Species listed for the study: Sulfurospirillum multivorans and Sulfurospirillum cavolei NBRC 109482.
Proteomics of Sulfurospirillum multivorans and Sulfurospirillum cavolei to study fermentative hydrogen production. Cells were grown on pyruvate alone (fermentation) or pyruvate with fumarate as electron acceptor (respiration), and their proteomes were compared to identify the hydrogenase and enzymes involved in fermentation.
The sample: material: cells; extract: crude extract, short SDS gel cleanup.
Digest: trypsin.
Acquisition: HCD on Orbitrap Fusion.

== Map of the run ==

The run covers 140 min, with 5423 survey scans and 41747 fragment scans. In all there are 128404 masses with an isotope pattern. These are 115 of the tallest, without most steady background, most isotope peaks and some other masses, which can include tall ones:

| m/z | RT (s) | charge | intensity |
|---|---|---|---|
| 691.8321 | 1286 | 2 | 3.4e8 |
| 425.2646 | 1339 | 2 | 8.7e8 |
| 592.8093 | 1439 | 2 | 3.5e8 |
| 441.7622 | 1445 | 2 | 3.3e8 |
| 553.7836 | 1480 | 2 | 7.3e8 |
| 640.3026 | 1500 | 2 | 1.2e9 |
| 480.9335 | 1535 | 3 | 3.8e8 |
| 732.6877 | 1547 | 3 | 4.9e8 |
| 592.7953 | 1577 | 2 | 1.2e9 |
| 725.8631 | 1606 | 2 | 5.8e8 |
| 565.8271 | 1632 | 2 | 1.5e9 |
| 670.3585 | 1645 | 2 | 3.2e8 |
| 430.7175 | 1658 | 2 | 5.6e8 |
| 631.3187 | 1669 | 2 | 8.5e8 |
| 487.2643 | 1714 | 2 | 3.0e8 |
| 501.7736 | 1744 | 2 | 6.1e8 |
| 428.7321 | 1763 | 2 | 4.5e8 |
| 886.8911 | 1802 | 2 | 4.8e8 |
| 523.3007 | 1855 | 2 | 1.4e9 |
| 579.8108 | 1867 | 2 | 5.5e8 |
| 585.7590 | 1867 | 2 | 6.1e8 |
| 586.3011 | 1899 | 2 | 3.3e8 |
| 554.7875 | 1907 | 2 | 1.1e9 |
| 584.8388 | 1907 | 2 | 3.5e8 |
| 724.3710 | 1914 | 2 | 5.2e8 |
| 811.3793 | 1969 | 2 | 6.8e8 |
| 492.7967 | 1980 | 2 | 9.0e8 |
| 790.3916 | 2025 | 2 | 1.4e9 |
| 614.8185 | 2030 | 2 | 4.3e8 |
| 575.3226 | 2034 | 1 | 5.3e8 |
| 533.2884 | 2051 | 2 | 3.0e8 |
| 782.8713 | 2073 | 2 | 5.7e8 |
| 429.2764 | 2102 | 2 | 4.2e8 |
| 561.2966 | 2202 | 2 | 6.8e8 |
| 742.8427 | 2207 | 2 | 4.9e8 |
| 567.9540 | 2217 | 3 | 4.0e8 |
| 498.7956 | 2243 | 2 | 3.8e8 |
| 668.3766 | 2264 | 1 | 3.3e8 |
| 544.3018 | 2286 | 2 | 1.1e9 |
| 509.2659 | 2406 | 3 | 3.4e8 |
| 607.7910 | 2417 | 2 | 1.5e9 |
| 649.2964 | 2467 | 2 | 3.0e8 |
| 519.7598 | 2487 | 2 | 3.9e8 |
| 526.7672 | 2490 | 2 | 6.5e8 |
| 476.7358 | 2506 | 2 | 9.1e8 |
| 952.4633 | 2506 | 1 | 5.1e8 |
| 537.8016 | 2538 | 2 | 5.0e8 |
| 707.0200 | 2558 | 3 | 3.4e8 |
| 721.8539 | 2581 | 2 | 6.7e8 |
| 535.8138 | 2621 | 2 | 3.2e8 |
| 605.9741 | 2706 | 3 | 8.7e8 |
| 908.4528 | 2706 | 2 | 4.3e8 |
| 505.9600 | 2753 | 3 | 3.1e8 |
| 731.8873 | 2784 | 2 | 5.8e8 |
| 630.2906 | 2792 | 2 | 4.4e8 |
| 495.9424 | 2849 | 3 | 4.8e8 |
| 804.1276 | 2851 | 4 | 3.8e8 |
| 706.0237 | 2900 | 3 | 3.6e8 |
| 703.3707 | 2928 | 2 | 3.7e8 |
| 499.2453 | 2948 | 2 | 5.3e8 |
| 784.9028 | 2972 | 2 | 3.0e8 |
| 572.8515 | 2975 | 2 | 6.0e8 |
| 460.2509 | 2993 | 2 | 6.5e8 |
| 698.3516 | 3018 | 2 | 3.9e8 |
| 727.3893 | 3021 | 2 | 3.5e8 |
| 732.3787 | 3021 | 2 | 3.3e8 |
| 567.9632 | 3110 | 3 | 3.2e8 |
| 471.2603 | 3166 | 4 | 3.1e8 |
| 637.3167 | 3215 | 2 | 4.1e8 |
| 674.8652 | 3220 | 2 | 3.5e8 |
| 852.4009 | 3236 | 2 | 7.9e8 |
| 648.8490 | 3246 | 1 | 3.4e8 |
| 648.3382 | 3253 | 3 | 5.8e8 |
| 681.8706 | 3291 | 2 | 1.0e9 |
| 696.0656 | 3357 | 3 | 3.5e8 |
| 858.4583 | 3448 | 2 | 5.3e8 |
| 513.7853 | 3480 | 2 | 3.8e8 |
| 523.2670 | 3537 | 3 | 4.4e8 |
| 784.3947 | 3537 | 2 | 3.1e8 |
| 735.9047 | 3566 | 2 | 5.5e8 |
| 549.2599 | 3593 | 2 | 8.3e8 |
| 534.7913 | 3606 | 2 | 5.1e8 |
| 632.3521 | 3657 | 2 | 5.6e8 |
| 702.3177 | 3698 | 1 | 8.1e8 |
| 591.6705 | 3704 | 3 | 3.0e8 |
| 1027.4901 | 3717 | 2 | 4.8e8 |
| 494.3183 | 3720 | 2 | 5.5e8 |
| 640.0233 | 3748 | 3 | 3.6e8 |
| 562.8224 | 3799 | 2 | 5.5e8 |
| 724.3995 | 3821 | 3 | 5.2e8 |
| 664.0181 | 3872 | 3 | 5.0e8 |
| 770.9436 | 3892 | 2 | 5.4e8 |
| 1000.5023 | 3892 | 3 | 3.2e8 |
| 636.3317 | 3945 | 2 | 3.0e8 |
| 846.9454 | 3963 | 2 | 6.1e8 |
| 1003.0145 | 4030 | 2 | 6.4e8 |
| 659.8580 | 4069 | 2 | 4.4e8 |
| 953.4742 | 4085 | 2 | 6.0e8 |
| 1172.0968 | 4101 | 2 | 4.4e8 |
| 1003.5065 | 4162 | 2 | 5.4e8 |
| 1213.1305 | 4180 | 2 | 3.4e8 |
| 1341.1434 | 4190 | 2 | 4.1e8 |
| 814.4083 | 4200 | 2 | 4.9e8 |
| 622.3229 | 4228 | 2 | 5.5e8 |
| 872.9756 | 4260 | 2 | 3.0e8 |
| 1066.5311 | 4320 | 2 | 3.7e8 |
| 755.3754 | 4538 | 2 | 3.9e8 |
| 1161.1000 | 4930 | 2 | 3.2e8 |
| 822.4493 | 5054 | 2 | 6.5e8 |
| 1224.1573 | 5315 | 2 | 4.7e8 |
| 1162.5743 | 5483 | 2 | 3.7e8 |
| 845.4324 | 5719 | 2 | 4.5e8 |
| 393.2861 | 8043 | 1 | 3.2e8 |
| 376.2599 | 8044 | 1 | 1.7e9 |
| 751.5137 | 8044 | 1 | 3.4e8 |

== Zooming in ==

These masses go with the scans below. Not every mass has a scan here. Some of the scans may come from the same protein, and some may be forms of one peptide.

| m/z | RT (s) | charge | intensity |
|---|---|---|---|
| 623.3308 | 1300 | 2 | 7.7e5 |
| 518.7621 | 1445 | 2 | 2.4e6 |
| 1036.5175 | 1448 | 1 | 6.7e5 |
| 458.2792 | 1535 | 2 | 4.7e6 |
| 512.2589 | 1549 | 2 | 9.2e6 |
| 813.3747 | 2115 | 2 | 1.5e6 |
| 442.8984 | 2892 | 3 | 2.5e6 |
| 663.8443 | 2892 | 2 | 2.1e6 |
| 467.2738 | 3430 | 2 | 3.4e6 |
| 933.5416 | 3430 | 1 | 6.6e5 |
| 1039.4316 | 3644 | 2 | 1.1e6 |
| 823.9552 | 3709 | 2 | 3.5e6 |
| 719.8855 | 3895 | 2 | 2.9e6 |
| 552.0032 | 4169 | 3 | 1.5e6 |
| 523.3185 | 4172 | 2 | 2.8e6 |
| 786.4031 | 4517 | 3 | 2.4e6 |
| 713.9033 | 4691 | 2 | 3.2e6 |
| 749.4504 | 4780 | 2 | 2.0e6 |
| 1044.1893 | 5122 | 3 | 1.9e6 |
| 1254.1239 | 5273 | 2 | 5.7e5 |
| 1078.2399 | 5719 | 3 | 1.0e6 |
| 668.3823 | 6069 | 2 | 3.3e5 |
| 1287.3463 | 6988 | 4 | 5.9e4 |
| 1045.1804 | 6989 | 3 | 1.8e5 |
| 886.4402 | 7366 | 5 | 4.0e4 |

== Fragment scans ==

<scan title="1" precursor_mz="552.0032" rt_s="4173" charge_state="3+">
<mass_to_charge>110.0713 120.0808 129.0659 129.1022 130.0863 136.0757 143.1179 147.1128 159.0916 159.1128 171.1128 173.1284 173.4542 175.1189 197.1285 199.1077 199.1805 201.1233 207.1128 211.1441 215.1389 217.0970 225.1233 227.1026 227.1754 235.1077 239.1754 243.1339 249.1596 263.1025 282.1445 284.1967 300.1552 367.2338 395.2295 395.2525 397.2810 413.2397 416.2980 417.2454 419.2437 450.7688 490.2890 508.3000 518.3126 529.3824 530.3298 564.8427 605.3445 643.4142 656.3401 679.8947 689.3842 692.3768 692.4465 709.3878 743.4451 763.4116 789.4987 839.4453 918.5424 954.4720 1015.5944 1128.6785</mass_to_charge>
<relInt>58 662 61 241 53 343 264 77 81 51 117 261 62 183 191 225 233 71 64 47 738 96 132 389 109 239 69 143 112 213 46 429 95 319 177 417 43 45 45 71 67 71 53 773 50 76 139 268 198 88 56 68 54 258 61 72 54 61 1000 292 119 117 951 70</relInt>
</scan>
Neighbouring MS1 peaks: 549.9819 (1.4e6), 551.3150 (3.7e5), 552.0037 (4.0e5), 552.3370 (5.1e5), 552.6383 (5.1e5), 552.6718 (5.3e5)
Interpreted peaks: y1 = 175.1189; y3 = 416.2980; y4 = 529.3824; y5 = 692.4465; y6 = 789.4987; y6 2+ = 395.2525; y7 = 918.5424; y8 = 1015.5944; y8 2+ = 508.3000; y9 = 1128.6785; y9 2+ = 564.8427; b2 = 243.1339; b3 = 300.1552; b4 = 413.2397; y7-H2O 2+ = 450.7688; b2-H2O = 225.1233; b3-H2O = 282.1445; b4-H2O = 395.2295; a2 = 215.1389; int. IG-CO = 143.1179; int. IG = 171.1128; int. PE-CO = 199.1077; int. IL-CO = 199.1805; int. LP = 211.1441; int. PE = 227.1026; int. IL = 227.1754; int. IGI = 284.1967; int. IGIL = 397.2810; Y immonium = 136.0757
Leading candidate: EIGILLPEPYLLKR (firm, 99%)

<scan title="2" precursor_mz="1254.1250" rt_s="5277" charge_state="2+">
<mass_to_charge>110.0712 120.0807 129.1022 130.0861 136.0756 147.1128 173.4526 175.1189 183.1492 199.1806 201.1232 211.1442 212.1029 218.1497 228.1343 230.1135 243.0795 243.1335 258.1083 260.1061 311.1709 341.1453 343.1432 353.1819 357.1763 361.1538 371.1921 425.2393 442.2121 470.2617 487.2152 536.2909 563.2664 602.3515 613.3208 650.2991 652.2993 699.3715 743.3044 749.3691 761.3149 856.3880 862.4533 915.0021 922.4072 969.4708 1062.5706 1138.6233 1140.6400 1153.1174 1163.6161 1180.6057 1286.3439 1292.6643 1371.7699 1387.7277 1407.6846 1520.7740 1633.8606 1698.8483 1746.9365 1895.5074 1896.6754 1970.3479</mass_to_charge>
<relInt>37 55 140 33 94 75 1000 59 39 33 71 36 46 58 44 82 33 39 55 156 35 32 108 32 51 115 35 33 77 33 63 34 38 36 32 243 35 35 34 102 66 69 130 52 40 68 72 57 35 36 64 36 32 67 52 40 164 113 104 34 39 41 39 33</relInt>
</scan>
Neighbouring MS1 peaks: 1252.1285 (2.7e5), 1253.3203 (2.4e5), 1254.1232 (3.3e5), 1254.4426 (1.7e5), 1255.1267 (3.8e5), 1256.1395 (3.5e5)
Interpreted peaks: y1 = 147.1128; y2 = 218.1497; y5 = 563.2664; y6 = 650.2991; y7 = 749.3691; y8 = 862.4533; y10 = 1062.5706; y11 = 1163.6161; y12 = 1292.6643; y13 = 1407.6846; y14 = 1520.7740; y15 = 1633.8606; y16 = 1746.9365; b2 = 260.1061; b3 = 361.1538; b7 = 761.3149; y1-H2O = 129.1022; y1-NH3 = 130.0861; y2-NH3 = 201.1232; b2-NH3 = 243.0795; b3-H2O = 343.1432; b4-H2O = 442.2121; b7-H2O = 743.3044; b8-H2O = 856.3880; b9-H2O = 969.4708; int. QT-H2O = 212.1029; int. QT = 230.1135; int. EI = 243.1335
Leading candidate: MQTVGDEILLDETSLLVSETDAK (firm, 99%)

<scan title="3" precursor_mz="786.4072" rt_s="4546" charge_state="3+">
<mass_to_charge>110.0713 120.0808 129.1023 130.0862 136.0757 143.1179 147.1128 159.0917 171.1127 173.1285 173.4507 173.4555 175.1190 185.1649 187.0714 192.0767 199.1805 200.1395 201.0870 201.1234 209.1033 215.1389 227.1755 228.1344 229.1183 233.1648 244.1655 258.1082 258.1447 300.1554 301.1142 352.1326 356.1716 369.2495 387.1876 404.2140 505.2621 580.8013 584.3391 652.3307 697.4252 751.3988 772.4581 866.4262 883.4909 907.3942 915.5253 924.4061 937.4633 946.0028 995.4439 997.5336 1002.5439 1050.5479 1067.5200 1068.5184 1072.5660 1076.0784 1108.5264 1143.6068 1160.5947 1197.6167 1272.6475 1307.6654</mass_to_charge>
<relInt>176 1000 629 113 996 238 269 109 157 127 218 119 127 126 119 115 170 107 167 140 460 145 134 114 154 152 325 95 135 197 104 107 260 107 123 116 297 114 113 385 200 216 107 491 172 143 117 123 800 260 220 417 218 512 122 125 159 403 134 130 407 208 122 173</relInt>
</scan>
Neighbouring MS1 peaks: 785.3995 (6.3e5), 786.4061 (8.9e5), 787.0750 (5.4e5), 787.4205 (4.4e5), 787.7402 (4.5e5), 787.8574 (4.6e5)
Interpreted peaks: y1 = 147.1128; y3 = 404.2140; y4 = 505.2621; y5 = 652.3307; y6 = 751.3988; y7 = 866.4262; y8 = 937.4633; y9 = 1050.5479; y10 = 1197.6167; b5 = 584.3391; b6 = 697.4252; b8 = 883.4909; b9 = 997.5336; b10 = 1160.5947; b10 2+ = 580.8013; b11 = 1307.6654; y1-H2O = 129.1023; y1-NH3 = 130.0862; y2-H2O = 258.1447; y3-NH3 = 387.1876; int. LG-CO = 143.1179; int. LG = 171.1127; int. GE = 187.0714; int. IN-CO = 200.1395; int. EV-CO = 201.1234; int. IN = 228.1344; int. EV = 229.1183; int. QE = 258.1082; int. LGE = 300.1554; int. GEN = 301.1142; F immonium = 120.0808; Y immonium = 136.0757
Leading candidate: KINEVLGENYFLADVFTQEK (firm, 99%)
Probable second peptide in the scan: MGYLLALDDFGSDR (2+), giving y1 = 175.1190; b3 = 352.1326; y8 = 924.4061; y9 = 995.4439; y10 = 1108.5264

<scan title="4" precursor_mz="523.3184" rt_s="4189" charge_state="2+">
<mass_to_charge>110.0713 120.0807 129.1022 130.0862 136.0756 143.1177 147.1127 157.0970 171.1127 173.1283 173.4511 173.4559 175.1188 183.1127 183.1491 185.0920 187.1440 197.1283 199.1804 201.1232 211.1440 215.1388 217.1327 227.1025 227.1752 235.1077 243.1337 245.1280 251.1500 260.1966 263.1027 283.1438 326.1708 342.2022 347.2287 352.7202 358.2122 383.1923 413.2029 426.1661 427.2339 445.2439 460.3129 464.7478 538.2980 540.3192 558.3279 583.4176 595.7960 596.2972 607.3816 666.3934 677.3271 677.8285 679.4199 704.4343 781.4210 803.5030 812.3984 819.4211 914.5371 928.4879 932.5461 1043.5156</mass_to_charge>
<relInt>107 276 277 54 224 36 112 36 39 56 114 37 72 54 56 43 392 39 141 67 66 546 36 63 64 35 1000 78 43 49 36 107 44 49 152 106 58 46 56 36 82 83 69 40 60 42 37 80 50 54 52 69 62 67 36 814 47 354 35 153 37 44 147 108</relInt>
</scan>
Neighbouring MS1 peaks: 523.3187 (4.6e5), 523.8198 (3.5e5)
Interpreted peaks: y1 = 147.1127; y2 = 260.1966; y3 = 347.2287; y4 = 460.3129; y5 = 607.3816; y6 = 704.4343; y6 2+ = 352.7202; y7 = 803.5030; y8 = 932.5461; b2 = 243.1337; b3 = 342.2022; y1-H2O = 129.1022; y1-NH3 = 130.0862; y8-H2O = 914.5371; a2 = 215.1388; int. LS-CO = 173.1283; int. LS-H2O = 183.1127; int. VP = 197.1283; int. LS = 201.1232; int. PF-CO = 217.1327; int. PF = 245.1280; int. EVP = 326.1708; int. PFL = 358.2122; int. PFLS = 445.2439; int. PFLSL = 558.3279; F immonium = 120.0807
Leading candidate: IEVPFLSLK (firm, 99%)

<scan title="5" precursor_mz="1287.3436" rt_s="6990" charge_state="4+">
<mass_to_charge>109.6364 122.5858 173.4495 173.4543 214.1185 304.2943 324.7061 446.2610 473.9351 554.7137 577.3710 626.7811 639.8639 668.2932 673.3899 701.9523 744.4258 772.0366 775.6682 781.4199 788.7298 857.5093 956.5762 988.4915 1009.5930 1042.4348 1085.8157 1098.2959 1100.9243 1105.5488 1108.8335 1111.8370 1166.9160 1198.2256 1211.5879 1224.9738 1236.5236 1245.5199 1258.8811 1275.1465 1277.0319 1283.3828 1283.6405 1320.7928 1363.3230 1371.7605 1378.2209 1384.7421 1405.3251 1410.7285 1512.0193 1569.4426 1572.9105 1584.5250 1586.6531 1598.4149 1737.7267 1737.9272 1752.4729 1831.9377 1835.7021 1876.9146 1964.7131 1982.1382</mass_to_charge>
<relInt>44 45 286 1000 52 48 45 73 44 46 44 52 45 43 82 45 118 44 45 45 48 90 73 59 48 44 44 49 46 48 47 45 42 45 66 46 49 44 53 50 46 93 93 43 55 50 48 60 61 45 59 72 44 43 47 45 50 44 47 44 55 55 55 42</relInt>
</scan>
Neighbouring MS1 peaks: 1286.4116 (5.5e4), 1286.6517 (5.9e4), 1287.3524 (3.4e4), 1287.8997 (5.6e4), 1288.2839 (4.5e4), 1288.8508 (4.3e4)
Interpreted peaks: -
Leading candidate: unassigned

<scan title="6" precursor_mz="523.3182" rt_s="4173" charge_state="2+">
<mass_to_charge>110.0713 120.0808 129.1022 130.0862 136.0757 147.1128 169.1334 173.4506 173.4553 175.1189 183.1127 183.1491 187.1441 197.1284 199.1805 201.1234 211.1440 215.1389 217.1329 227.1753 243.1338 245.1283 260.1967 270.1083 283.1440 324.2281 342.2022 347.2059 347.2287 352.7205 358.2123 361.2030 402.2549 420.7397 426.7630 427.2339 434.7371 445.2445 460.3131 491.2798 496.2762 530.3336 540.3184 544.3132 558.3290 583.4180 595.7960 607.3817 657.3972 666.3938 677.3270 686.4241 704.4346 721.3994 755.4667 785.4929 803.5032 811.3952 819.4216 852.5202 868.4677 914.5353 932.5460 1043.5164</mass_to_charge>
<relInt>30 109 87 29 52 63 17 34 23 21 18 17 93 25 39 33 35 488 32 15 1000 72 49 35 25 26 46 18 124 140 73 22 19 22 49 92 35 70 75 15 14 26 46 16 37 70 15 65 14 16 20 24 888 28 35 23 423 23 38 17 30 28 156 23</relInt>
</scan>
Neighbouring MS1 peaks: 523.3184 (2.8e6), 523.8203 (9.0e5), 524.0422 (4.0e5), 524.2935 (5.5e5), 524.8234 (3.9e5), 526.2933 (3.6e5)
Same precursor as scan 4 and at about the same time. The peaks in common include scan 4's y2, y3, y4, y5, y6, y6 2+, y7 and y8.
Interpreted peaks: y1 = 147.1128; y2 = 260.1967; y3 = 347.2287; y4 = 460.3131; y5 = 607.3817; y6 = 704.4346; y6 2+ = 352.7205; y7 = 803.5032; y7 2+ = 402.2549; y8 = 932.5460; b2 = 243.1338; b3 = 342.2022; y1-H2O = 129.1022; y1-NH3 = 130.0862; y6-H2O = 686.4241; y7-H2O = 785.4929; y8-H2O = 914.5353; a2 = 215.1389; int. VP-CO = 169.1334; int. LS-H2O = 183.1127; int. VP = 197.1284; int. LS = 201.1234; int. PF-CO = 217.1329; int. PF = 245.1283; int. PFL = 358.2123; int. PFLS = 445.2445; int. PFLSL = 558.3290; F immonium = 120.0808
Leading candidate: IEVPFLSLK (firm, 99%)

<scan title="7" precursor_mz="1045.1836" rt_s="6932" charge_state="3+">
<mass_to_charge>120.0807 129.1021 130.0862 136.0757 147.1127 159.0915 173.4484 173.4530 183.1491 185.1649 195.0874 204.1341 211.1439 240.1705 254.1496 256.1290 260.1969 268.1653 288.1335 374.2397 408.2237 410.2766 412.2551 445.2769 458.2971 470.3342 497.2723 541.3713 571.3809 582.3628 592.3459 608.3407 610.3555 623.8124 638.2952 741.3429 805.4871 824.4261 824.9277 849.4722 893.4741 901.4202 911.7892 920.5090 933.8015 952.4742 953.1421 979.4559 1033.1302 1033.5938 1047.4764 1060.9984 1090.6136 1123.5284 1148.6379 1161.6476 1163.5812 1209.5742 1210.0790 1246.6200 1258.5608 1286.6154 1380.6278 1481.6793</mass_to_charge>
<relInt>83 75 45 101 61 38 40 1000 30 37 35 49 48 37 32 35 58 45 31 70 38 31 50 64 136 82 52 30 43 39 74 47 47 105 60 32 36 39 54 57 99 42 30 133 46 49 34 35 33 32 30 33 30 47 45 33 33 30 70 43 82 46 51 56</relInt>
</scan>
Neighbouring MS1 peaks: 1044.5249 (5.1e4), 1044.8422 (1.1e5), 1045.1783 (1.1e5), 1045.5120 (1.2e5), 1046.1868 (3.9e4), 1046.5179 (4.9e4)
Interpreted peaks: -
Leading candidate: unknown

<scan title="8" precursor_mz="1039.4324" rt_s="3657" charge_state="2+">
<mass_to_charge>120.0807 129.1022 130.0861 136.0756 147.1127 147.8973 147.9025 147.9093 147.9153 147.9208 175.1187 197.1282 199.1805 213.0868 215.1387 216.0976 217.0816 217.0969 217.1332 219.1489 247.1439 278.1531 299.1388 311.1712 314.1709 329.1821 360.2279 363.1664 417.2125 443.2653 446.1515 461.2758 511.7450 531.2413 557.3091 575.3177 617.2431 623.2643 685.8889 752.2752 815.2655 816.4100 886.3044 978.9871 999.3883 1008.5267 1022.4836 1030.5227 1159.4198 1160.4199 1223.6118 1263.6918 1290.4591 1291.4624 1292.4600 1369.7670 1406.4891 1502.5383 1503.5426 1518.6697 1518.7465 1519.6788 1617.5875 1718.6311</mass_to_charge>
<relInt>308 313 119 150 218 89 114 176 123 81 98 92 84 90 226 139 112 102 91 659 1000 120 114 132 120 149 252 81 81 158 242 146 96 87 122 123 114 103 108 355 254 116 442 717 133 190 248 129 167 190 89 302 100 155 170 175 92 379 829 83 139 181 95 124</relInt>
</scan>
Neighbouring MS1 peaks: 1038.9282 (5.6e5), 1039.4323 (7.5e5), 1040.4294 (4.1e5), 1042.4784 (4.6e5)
Interpreted peaks: -
Leading candidate: not identified

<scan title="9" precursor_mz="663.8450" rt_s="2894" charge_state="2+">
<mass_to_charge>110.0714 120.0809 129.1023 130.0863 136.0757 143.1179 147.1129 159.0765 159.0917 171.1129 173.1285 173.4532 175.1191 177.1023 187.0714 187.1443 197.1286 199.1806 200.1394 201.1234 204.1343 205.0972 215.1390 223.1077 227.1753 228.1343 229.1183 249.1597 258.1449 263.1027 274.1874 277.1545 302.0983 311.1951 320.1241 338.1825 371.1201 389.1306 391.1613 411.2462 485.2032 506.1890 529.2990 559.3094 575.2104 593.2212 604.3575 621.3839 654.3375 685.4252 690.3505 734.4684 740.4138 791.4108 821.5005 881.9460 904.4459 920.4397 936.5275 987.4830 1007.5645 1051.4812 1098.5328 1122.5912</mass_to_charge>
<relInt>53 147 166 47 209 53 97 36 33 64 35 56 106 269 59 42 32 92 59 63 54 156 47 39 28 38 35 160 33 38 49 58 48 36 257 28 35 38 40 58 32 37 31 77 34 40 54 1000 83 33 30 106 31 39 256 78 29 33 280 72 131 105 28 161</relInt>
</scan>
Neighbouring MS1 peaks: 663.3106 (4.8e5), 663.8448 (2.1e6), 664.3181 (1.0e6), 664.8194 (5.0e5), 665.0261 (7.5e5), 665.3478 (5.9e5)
Interpreted peaks: y1 = 175.1191; y2 = 274.1874; y3 = 411.2462; y5 = 621.3839; y6 = 734.4684; y7 = 821.5005; y8 = 936.5275; y9 = 1007.5645; y10 = 1122.5912; b2 = 205.0972; b3 = 320.1241; b4 = 391.1613; b5 = 506.1890; b6 = 593.2212; y5-NH3 = 604.3575; b6-H2O = 575.2104; a2 = 177.1023; int. DA-CO = 159.0765; int. SI-CO = 173.1285; int. DA = 187.0714; int. SI = 201.1234; int. FD = 263.1027; int. DAD = 302.0983; int. DADS = 389.1306; H immonium = 110.0714; F immonium = 120.0809
Leading candidate: GFDADSIPLHVR (firm, 99%)

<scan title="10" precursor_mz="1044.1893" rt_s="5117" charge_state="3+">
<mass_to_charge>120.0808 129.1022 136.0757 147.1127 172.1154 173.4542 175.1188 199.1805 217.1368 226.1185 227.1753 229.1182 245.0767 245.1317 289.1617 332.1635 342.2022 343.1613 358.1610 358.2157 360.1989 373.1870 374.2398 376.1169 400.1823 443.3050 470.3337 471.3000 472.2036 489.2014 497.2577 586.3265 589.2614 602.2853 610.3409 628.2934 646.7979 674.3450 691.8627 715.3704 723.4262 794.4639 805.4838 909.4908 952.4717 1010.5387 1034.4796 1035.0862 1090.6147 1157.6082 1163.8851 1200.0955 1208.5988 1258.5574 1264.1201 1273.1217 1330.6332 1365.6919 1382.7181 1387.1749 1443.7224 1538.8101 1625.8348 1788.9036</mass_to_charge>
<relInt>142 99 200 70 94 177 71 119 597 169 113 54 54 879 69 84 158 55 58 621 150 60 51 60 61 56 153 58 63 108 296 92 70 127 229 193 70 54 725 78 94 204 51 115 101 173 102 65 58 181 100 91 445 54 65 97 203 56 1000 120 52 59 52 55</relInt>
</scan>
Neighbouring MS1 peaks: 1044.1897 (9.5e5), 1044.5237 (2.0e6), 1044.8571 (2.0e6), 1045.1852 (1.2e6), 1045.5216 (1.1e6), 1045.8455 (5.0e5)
Interpreted peaks: y1 = 175.1188; y2 = 289.1617; y3 = 360.1989; y4 = 497.2577; y5 = 610.3409; y6 = 723.4262; y7 = 794.4639; y8 = 909.4908; y9 = 1010.5387; y10 = 1157.6082; y12 = 1382.7181; y12 2+ = 691.8627; y14 = 1538.8101; y15 = 1625.8348; y16 = 1788.9036; y17 2+ = 952.4717; y22 2+ = 1208.5988; y23 2+ = 1273.1217; y24 2+ = 1330.6332; y25 2+ = 1387.1749; y26 2+ = 1443.7224; b2 = 245.1317; b3 = 358.2157; b4 = 471.3000; b5 = 586.3265; b6 = 715.3704; y12-NH3 = 1365.6919; y22-NH3 2+ = 1200.0955; y23-H2O 2+ = 1264.1201; a2 = 217.1368; a4 = 443.3050; int. LL-CO = 199.1805; int. PQ = 226.1185; int. LL = 227.1753; int. LD = 229.1182; int. DE = 245.0767; int. LLD = 342.2022; int. LDE = 358.1610; int. PQF = 373.1870; int. PTNS = 400.1823; int. PQFTD = 589.2614; int. PTNSLD = 628.2934; F immonium = 120.0808; Y immonium = 136.0757
Leading candidate: MLLLDEPTNSLDYSGVPQFTDAILHANR (firm, 99%)

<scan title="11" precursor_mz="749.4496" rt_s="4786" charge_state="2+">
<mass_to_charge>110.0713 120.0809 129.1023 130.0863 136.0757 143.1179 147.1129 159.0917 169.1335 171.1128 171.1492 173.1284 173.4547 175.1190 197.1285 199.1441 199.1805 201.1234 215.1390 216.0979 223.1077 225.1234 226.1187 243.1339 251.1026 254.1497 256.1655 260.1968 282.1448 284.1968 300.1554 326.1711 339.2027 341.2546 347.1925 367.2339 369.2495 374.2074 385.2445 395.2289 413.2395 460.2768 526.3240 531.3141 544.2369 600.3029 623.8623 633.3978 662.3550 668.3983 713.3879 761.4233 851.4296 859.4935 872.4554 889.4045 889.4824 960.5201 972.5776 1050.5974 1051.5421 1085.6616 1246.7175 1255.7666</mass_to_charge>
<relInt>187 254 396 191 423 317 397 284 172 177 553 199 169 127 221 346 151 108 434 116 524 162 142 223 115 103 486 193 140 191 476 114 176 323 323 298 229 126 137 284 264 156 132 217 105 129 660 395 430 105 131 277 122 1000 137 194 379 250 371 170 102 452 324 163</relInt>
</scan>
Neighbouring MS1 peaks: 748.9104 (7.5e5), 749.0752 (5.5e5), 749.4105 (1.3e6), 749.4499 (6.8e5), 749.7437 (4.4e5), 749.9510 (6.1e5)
Against scan 1, the neutral mass is about 156.10 Da lighter. Recurring here: that scan's b2, b3 and b4. Moved by the same mass: scan 1's y3 to 260.1968 (y2 here), y6 to 633.3978 (y5 here), y8 to 859.4935 (y7 here), y9 to 972.5776 (y8 here).
Interpreted peaks: y1 = 147.1129; y2 = 260.1968; y5 = 633.3978; y7 = 859.4935; y8 = 972.5776; y9 = 1085.6616; y11 = 1255.7666; b2 = 243.1339; b3 = 300.1554; b4 = 413.2395; b5 = 526.3240; y1-H2O = 129.1023; y1-NH3 = 130.0863; b2-H2O = 225.1234; b3-H2O = 282.1448; b4-H2O = 395.2289; a2 = 215.1390; a4 = 385.2445; int. IGI = 284.1968; int. PYL = 374.2074; int. PEPYL = 600.3029; int. PEPYLL = 713.3879; Y immonium = 136.0757
Leading candidate: EIGILLPEPYLLK (firm, 99%)
Probable second peptide in the scan: VVGIIGELTSTNTAQVMAIAEK (3+), giving b2 = 199.1441; b3 = 256.1655; y3 = 347.1925; b4 = 369.2495; y4 = 460.2768; y5 = 531.3141; y6 = 662.3550; b7 = 668.3983; y7 = 761.4233; y8 = 889.4824; y9 = 960.5201

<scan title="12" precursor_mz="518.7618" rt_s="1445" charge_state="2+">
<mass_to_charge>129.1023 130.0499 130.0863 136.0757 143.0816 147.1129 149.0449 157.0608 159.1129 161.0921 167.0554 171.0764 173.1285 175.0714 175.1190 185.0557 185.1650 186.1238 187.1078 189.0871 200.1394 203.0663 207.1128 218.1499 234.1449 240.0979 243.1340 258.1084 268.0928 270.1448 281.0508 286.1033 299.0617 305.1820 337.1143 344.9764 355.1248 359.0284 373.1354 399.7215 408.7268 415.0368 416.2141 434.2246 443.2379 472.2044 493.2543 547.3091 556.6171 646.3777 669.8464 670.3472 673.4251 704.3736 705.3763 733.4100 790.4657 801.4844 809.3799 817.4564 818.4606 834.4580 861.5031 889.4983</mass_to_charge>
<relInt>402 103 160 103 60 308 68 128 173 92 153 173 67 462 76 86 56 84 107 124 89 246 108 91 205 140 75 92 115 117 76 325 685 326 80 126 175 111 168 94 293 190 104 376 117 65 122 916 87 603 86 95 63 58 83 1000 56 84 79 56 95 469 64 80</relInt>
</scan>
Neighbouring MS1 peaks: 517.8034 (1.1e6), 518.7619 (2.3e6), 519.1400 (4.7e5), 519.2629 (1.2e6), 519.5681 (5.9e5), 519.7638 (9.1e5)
Interpreted peaks: y1 = 147.1129; y2 = 234.1449; y3 = 305.1820; y4 = 434.2246; y5 = 547.3091; y6 = 646.3777; y7 = 733.4100; y8 = 834.4580; b2 = 203.0663; y1-H2O = 129.1023; y1-NH3 = 130.0863; y4-H2O = 416.2141; y8-H2O 2+ = 408.7268; b2-H2O = 185.0557; b3-H2O = 286.1033; b4-H2O = 373.1354; b5-H2O = 472.2044; a2 = 175.0714; int. SV-CO = 159.1129; int. ST-CO = 161.0921; int. ST-H2O = 171.0764; int. SV = 187.1078; int. ST = 189.0871; int. IE = 243.1340
Leading candidate: DSTSVIEASK (firm, 99%)

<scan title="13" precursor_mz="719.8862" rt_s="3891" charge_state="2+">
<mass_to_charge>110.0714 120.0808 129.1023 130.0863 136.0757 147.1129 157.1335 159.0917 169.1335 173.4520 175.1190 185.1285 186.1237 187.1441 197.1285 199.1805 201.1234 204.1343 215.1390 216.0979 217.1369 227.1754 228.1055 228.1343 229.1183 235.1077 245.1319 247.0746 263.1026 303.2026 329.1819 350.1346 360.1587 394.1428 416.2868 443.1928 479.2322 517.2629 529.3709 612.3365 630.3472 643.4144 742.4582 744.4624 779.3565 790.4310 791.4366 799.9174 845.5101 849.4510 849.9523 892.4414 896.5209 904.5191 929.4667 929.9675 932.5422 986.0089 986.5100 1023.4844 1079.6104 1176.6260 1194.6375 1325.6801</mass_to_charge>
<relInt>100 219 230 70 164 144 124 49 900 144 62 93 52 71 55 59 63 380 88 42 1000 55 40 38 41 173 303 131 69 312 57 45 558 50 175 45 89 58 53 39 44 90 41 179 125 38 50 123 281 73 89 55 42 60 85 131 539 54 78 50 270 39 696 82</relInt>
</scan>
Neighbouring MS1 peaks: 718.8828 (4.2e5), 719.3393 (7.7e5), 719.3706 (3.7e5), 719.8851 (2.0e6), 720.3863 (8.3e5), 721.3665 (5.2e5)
Interpreted peaks: y1 = 147.1129; y2 = 204.1343; y3 = 303.2026; y4 = 416.2868; y5 = 529.3709; y6 = 643.4144; y7 = 744.4624; y8 = 845.5101; y9 = 932.5422; y10 = 1079.6104; y11 = 1194.6375; y12 = 1325.6801; b2 = 245.1319; b3 = 360.1587; b9 = 1023.4844; y1-H2O = 129.1023; y1-NH3 = 130.0863; y2-H2O = 186.1237; y11-H2O = 1176.6260; a2 = 217.1369; int. LI-CO = 199.1805; int. TN = 216.0979; int. LI = 227.1754; int. NL = 228.1343; int. FS = 235.1077; int. MD = 247.0746; int. DF = 263.1026; int. TNL = 329.1819; int. DFS = 350.1346; int. MDF = 394.1428; F immonium = 120.0808
Leading candidate: LMDFSTTNLIVGK (firm, 99%)

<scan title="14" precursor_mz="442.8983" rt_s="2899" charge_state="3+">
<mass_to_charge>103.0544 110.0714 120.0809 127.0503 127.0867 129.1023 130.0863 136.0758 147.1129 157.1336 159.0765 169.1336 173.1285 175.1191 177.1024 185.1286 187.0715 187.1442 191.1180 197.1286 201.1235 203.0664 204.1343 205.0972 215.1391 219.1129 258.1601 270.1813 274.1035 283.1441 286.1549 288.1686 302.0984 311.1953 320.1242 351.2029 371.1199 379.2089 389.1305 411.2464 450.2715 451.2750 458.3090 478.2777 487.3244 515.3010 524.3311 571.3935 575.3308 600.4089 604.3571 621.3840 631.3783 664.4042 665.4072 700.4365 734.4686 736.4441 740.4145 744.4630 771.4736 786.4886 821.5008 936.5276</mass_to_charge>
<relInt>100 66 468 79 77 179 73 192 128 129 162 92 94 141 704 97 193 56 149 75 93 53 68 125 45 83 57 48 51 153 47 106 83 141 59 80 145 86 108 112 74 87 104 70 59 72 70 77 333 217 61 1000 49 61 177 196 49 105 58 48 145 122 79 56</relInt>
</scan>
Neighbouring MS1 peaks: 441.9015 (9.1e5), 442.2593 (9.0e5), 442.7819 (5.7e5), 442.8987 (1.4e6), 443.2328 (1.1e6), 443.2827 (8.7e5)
The same neutral mass as scan 9, in a different charge state and at about the same time. The peaks in common include scan 9's b2, b3, y1, y3, y5, y6, y7 and y8.
Interpreted peaks: y1 = 175.1191; y3 = 411.2464; y4 = 524.3311; y5 = 621.3840; y5 2+ = 311.1953; y6 = 734.4686; y7 = 821.5008; y8 = 936.5276; b2 = 205.0972; b3 = 320.1242; y5-NH3 = 604.3571; a2 = 177.1024; int. ADS = 274.1035; int. DAD = 302.0984; int. DADS = 389.1305; H immonium = 110.0714; F immonium = 120.0809
Leading candidate: GFDADSIPLHVR (firm, 99%)

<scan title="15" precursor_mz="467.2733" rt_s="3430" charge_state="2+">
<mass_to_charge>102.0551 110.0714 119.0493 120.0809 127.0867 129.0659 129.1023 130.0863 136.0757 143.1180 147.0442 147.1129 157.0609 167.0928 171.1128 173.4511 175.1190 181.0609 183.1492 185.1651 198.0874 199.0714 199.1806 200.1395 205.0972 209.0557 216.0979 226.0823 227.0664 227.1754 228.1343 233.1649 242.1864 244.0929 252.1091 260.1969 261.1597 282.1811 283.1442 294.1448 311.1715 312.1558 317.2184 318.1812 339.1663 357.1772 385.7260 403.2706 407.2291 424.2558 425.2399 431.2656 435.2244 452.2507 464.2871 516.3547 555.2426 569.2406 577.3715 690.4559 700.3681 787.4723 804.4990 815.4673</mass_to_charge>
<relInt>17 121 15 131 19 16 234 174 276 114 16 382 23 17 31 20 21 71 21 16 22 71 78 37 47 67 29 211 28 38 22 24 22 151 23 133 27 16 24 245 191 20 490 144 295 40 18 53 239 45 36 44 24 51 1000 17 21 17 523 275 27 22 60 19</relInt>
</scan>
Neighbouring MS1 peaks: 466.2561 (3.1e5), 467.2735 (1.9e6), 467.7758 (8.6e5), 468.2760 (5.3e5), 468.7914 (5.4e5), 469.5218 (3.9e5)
Interpreted peaks: y1 = 147.1129; y2 = 260.1969; y3 = 317.2184; y4 = 464.2871; y5 = 577.3715; y6 = 690.4559; y7 = 804.4990; b2 = 244.0929; b3 = 357.1772; y1-H2O = 129.1023; y1-NH3 = 130.0863; y2-H2O = 242.1864; y7-NH3 = 787.4723; b2-H2O = 226.0823; b2-NH3 = 227.0664; b3-H2O = 339.1663; b4-H2O = 452.2507; a1 = 102.0551; a2 = 216.0979; int. GL-CO = 143.1180; int. GL = 171.1128; int. LL-CO = 199.1806; int. NL-CO = 200.1395; int. FG = 205.0972; int. LL = 227.1754; int. NL = 228.1343; int. LF-CO = 233.1649; int. LF = 261.1597; int. LFG = 318.1812; int. LLFG = 431.2656; F immonium = 120.0809
Leading candidate: ENLLFGLK (firm, 99%)

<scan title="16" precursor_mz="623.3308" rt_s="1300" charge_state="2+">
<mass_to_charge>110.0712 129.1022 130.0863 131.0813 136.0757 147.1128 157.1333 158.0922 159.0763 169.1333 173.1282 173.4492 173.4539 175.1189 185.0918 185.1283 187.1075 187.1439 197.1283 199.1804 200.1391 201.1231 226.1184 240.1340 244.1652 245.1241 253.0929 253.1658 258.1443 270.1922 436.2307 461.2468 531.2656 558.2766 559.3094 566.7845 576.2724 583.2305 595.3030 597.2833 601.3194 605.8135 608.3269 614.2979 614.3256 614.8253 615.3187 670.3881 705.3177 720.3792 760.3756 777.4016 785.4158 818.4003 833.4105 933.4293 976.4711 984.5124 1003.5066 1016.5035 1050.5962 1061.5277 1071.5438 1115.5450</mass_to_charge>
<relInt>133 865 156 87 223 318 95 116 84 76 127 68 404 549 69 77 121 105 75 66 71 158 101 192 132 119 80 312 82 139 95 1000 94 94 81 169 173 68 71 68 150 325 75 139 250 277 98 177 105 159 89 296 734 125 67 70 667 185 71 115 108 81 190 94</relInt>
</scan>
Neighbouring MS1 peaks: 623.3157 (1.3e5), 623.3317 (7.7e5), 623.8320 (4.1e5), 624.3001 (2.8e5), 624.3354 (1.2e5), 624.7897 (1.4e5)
Interpreted peaks: y1 = 175.1189; y4 = 461.2468; y5 = 576.2724; y6 = 705.3177; y7 = 818.4003; y9 = 976.4711; y10 2+ = 566.7845; b2 = 270.1922; b6 = 670.3881; b7 = 785.4158; b9 = 984.5124; b10 = 1071.5438; y1-NH3 = 158.0922; y2-NH3 = 245.1241; y10-NH3 = 1115.5450; y10-NH3 2+ = 558.2766; b2-NH3 = 253.1658; p-H2O 2+ = 614.3256; int. GT-CO = 131.0813; int. GT = 159.0763; p-H2O 2+ isotope = 614.8253
Leading candidate: IRGTLEDAQSR (firm, 99%)

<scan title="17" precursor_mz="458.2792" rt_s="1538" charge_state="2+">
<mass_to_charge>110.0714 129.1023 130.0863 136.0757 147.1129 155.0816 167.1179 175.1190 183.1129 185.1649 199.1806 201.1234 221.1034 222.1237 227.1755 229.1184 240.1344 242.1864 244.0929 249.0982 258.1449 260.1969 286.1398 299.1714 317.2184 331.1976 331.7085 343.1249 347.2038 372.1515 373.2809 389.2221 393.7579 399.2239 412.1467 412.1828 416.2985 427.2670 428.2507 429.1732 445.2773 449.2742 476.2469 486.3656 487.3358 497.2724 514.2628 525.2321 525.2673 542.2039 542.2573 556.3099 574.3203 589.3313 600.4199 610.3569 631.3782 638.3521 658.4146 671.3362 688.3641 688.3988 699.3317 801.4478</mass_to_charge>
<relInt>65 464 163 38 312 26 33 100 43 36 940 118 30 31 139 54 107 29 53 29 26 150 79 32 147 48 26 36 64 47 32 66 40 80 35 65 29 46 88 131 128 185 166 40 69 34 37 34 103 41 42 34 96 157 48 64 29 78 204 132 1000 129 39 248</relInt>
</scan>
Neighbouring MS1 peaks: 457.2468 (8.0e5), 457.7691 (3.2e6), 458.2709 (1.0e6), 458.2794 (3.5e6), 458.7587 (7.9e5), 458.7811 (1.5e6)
Interpreted peaks: y1 = 147.1129; y2 = 260.1969; y6 = 658.4146; y7 2+ = 393.7579; b2 = 258.1449; b4 = 428.2507; y1-H2O = 129.1023; y1-NH3 = 130.0863; y2-H2O = 242.1864; b2-H2O = 240.1344; b6-H2O = 638.3521; p-H2O 2+ = 449.2742
Leading candidate: EKGLVELK (good, 85%)
Probable second peptide in the scan: LINEQGLK (2+), giving b2 = 227.1755; y3 = 317.2184; y4 = 445.2773; y5 = 574.3203; y6 = 688.3641; y7 = 801.4478

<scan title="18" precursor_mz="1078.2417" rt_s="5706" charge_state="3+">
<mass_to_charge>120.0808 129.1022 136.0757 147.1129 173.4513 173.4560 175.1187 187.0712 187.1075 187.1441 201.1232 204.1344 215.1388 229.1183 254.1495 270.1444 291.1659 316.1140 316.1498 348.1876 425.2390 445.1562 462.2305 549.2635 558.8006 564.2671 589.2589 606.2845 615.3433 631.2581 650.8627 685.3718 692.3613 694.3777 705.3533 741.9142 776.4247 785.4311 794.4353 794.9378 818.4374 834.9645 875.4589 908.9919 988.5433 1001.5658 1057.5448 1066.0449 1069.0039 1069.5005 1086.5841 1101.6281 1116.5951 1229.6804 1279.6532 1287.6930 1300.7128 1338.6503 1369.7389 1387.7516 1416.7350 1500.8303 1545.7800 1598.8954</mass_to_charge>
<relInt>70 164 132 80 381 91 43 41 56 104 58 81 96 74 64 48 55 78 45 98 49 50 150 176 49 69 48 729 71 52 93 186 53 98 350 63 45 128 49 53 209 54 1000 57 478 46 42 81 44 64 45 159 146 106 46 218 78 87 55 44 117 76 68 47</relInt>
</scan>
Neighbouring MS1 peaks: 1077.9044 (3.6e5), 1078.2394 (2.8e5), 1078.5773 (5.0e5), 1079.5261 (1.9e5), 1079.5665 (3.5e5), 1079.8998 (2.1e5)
Interpreted peaks: y1 = 147.1129; y2 = 204.1344; y3 = 291.1659; y4 = 348.1876; y5 = 462.2305; y6 = 549.2635; y7 = 606.2845; y8 = 705.3533; y9 = 818.4374; y10 = 875.4589; y11 = 988.5433; y12 = 1101.6281; y14 = 1287.6930; y15 = 1416.7350; y16 = 1545.7800; b2 = 215.1388; b5 = 564.2671; b6 = 692.3613; b9 = 1001.5658; b10 = 1116.5951; b10 2+ = 558.8006; b11 = 1229.6804; b11 2+ = 615.3433; b12 = 1300.7128; b12 2+ = 650.8627; b13 = 1387.7516; b13 2+ = 694.3777; b14 = 1500.8303; b15 2+ = 794.4353; b20 2+ = 1066.0449; y1-H2O = 129.1022; y2-NH3 = 187.1075; y7-NH3 = 589.2589; b13-H2O = 1369.7389; b13-H2O 2+ = 685.3718; b14-H2O 2+ = 741.9142; b15-H2O 2+ = 785.4311; b16-H2O 2+ = 834.9645; a2 = 187.1441; int. GE = 187.0712; int. SL = 201.1232; int. LD = 229.1183; int. EEG = 316.1140; int. SVE = 316.1498; int. PVLD = 425.2390; int. EEGE = 445.1562; Y immonium = 136.0757; b15 2+ isotope = 794.9378
Leading candidate: TLYGEKPVLDIASLSVEEGEILGLVGSNGSGK via the M+1 peak (firm, 99%)

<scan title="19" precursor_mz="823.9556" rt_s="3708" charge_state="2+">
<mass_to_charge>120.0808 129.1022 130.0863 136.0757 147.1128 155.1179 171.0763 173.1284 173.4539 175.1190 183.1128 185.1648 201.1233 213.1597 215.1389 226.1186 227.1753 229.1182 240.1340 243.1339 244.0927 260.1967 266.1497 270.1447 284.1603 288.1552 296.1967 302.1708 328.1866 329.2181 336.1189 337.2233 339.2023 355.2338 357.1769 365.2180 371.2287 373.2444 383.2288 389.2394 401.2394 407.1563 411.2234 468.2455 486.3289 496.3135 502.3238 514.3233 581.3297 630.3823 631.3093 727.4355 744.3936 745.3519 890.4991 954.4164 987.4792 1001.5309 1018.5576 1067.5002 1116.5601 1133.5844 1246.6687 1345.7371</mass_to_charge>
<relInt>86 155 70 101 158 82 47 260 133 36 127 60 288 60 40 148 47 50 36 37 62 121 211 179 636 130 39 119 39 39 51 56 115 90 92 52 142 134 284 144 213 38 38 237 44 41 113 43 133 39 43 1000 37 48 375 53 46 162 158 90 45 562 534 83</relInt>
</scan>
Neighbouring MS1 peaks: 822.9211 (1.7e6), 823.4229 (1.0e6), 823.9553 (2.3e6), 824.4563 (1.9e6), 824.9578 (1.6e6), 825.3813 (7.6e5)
Interpreted peaks: y1 = 147.1128; y2 = 260.1967; y3 = 389.2394; y4 = 502.3238; y5 = 630.3823; y6 = 727.4355; y7 = 890.4991; y8 = 1018.5576; y9 = 1133.5844; y10 = 1246.6687; y11 = 1345.7371; b2 = 201.1233; b3 = 302.1708; b4 = 401.2394; b5 = 514.3233; y1-H2O = 129.1022; y1-NH3 = 130.0863; y3-H2O = 371.2287; y8-NH3 = 1001.5309; y9-NH3 = 1116.5601; b2-H2O = 183.1128; b3-H2O = 284.1603; b4-H2O = 383.2288; b5-H2O = 496.3135; a2 = 173.1284; a4 = 373.2444; a5 = 486.3289; int. VL-CO = 185.1648; int. VL = 213.1597; int. IE-CO = 215.1389; int. PQ = 226.1186; int. LD = 229.1182; int. IE = 243.1339; int. DQ = 244.0927; int. STV-H2O = 270.1447; int. STV = 288.1552; int. VLD = 328.1866; int. PQI = 339.2023; int. LDQ = 357.1769; int. DQY = 407.1563; int. PQIE = 468.2455; int. PQIEI = 581.3297; Y immonium = 136.0757
Leading candidate: ISTVLDQYPQIEIK (firm, 99%)

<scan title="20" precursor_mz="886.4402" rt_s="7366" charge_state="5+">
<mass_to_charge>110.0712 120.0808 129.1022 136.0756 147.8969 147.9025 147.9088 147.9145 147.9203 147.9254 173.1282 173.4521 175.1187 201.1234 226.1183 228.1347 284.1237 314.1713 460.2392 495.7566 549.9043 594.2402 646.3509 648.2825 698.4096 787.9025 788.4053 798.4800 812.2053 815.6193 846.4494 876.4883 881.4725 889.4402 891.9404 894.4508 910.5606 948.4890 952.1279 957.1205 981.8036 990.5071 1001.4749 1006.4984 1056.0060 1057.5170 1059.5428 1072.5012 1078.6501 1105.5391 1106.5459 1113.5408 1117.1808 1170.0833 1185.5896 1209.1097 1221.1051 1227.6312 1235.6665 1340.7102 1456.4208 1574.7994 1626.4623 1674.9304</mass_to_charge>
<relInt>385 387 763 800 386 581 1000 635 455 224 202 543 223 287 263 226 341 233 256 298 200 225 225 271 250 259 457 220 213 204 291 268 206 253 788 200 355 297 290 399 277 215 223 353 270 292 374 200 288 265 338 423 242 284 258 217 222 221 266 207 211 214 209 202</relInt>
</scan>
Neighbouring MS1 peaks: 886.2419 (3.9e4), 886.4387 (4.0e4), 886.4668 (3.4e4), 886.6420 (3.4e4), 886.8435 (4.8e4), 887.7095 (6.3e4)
Interpreted peaks: -
Leading candidate: no reliable match

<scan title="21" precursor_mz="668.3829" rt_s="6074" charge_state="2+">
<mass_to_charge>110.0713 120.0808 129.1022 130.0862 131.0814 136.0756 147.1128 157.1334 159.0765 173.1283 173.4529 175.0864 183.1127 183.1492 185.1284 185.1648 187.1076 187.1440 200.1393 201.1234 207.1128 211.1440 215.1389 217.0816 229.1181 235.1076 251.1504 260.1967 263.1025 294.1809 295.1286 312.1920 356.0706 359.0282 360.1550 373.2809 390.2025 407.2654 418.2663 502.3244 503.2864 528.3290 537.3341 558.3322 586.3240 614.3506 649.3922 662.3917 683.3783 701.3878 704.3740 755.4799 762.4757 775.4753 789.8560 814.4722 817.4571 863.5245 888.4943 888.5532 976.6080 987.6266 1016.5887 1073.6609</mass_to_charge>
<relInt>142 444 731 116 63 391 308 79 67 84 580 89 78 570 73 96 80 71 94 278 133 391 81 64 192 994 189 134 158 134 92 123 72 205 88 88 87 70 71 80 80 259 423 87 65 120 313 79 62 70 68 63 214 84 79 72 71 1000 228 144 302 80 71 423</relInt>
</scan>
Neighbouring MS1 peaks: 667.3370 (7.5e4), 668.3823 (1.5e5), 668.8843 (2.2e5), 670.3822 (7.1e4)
Interpreted peaks: y1 = 147.1128; y2 = 260.1967; y3 = 373.2809; y4 = 502.3244; y5 = 649.3922; y6 = 762.4757; y7 = 863.5245; y8 = 976.6080; y9 = 1073.6609; y9 2+ = 537.3341; b2 = 263.1025; b3 = 360.1550; y1-H2O = 129.1022; y1-NH3 = 130.0862; y9-H2O 2+ = 528.3290; a2 = 235.1076; int. PL-CO = 183.1492; int. LT-CO = 187.1440; int. PL = 211.1440; int. LT = 215.1389; int. PLT-H2O = 294.1809; int. PLT = 312.1920; int. IFE = 390.2025; int. IFEL = 503.2864; int. PLTIFE = 701.3878; F immonium = 120.0808
Leading candidate: DFPLTIFELLK (firm, 99%)

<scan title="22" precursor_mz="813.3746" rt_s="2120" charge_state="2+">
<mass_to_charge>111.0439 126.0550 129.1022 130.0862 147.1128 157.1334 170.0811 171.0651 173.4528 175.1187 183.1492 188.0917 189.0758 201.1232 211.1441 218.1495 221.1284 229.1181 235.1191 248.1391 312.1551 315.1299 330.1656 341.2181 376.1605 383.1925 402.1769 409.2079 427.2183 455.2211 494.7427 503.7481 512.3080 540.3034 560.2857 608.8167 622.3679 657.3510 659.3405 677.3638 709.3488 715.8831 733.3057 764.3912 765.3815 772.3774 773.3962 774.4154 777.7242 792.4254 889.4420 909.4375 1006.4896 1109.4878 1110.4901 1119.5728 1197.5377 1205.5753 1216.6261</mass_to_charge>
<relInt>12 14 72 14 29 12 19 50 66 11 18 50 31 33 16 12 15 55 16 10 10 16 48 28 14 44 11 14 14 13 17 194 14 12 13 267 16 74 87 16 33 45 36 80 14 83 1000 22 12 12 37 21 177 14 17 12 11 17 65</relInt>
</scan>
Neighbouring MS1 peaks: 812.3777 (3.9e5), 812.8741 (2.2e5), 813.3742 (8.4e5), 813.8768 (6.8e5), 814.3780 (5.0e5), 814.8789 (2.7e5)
Interpreted peaks: -
Leading candidate: not identified

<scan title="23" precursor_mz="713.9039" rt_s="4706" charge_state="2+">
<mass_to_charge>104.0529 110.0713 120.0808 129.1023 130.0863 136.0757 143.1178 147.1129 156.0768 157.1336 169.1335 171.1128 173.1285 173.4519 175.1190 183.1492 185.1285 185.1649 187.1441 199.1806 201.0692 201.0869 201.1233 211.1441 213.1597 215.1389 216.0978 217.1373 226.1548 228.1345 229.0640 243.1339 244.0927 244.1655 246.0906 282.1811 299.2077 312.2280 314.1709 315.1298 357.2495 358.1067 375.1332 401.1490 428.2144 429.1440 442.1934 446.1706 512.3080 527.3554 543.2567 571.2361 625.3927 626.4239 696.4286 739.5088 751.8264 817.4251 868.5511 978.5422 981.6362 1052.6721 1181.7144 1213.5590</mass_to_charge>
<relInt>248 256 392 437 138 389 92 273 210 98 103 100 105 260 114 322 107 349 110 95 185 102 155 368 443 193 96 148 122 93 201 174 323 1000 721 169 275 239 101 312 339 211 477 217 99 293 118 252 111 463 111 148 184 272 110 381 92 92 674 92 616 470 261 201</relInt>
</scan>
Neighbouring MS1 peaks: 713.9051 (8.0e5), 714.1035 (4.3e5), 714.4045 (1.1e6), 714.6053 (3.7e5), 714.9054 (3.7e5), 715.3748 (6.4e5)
Interpreted peaks: y1 = 147.1129; y2 = 244.1655; y3 = 357.2495; y5 = 527.3554; y6 = 626.4239; y7 = 739.5088; y8 = 868.5511; y9 = 981.6362; y10 = 1052.6721; y11 = 1181.7144; b2 = 246.0906; b3 = 375.1332; b4 = 446.1706; y1-H2O = 129.1023; y1-NH3 = 130.0863; y2-H2O = 226.1548; b2-NH3 = 229.0640; b3-NH3 = 358.1067; b4-NH3 = 429.1440; int. GL-CO = 143.1178; int. AL-CO = 157.1336; int. GL = 171.1128; int. LP-CO = 183.1492; int. AL = 185.1285; int. LV-CO = 185.1649; int. EA = 201.0869; int. LP = 211.1441; int. LV = 213.1597; int. LE-CO = 215.1389; int. NE-CO = 216.0978; int. LE = 243.1339; int. NE = 244.0927; int. EAL = 314.1709; int. NEA = 315.1298; int. NEAL = 428.2144; M immonium = 104.0529
Leading candidate: MNEALELVGLLPK (firm, 99%)

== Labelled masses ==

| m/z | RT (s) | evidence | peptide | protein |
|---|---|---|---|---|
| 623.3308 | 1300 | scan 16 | IRGTLEDAQSR | ABC-type tungstate transport system, ATP-binding protein (A0AA86E0S2) |
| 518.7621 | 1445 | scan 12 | DSTSVIEASK | Methyltransferase (A0AA86AK20) |
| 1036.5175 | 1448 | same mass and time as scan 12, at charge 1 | DSTSVIEASK | Methyltransferase (A0AA86AK20) |
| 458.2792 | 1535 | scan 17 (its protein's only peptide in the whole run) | EKGLVELK | pstA (rests on one peptide) |
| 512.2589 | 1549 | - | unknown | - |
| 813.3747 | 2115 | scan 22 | unknown | - |
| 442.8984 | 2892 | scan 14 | GFDADSIPLHVR | ABC-type tungstate transport system, ATP-binding protein (A0AA86E0S2) |
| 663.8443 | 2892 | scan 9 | GFDADSIPLHVR | ABC-type tungstate transport system, ATP-binding protein (A0AA86E0S2) |
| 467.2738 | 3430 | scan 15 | ENLLFGLK | ABC-type tungstate transport system, ATP-binding protein (A0AA86E0S2) |
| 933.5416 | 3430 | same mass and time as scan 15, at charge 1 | ENLLFGLK | ABC-type tungstate transport system, ATP-binding protein (A0AA86E0S2) |
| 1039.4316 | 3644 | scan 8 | unknown | - |
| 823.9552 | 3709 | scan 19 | ISTVLDQYPQIEIK | Methyltransferase (A0AA86AK20) |
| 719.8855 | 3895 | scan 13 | LMDFSTTNLIVGK | ABC-type tungstate transport system, ATP-binding protein (A0AA86E0S2) |
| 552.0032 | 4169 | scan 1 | EIGILLPEPYLLKR | ABC-type tungstate transport system, ATP-binding protein (A0AA86E0S2) |
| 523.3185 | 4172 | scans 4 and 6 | IEVPFLSLK | Methyltransferase (A0AA86AK20) |
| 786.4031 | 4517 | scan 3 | KINEVLGENYFLADVFTQEK | Methyltransferase (A0AA86AK20) |
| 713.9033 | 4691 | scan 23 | MNEALELVGLLPK | ABC-type tungstate transport system, ATP-binding protein (A0AA86E0S2) |
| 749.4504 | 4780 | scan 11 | EIGILLPEPYLLK | ABC-type tungstate transport system, ATP-binding protein (A0AA86E0S2) |
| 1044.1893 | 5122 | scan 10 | MLLLDEPTNSLDYSGVPQFTDAILHANR | ABC-type tungstate transport system, ATP-binding protein (A0AA86E0S2) |
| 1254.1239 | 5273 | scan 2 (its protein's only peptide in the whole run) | MQTVGDEILLDETSLLVSETDAK | PAS sensor domain-containing protein (A0AA86DXI7) (rests on one peptide) |
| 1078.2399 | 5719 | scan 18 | TLYGEKPVLDIASLSVEEGEILGLVGSNGSGK via the M+1 peak | ABC-type tungstate transport system, ATP-binding protein (A0AA86E0S2) |
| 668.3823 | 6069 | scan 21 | DFPLTIFELLK | Methyltransferase (A0AA86AK20) |
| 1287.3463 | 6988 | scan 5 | unknown | - |
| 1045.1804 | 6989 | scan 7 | unknown | - |
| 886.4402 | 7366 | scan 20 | unknown | - |

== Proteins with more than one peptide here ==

- Scans 1, 9, 10, 11, 13, 14, 15, 16, 18 and 23: 9 peptides of ABC-type tungstate transport system, ATP-binding protein (SMUL_2863, A0AA86E0S2). These scans cover residues 10-41, 63-74, 76-89, 93-124, 154-181 and 212-224 of its 342 residues.
- Scans 3, 4, 6, 12, 19 and 21: 5 peptides of Methyltransferase (SMUL_0423, A0AA86AK20). These scans cover residues 91-114, 174-193, 198-208 and 274-282 of its 323 residues.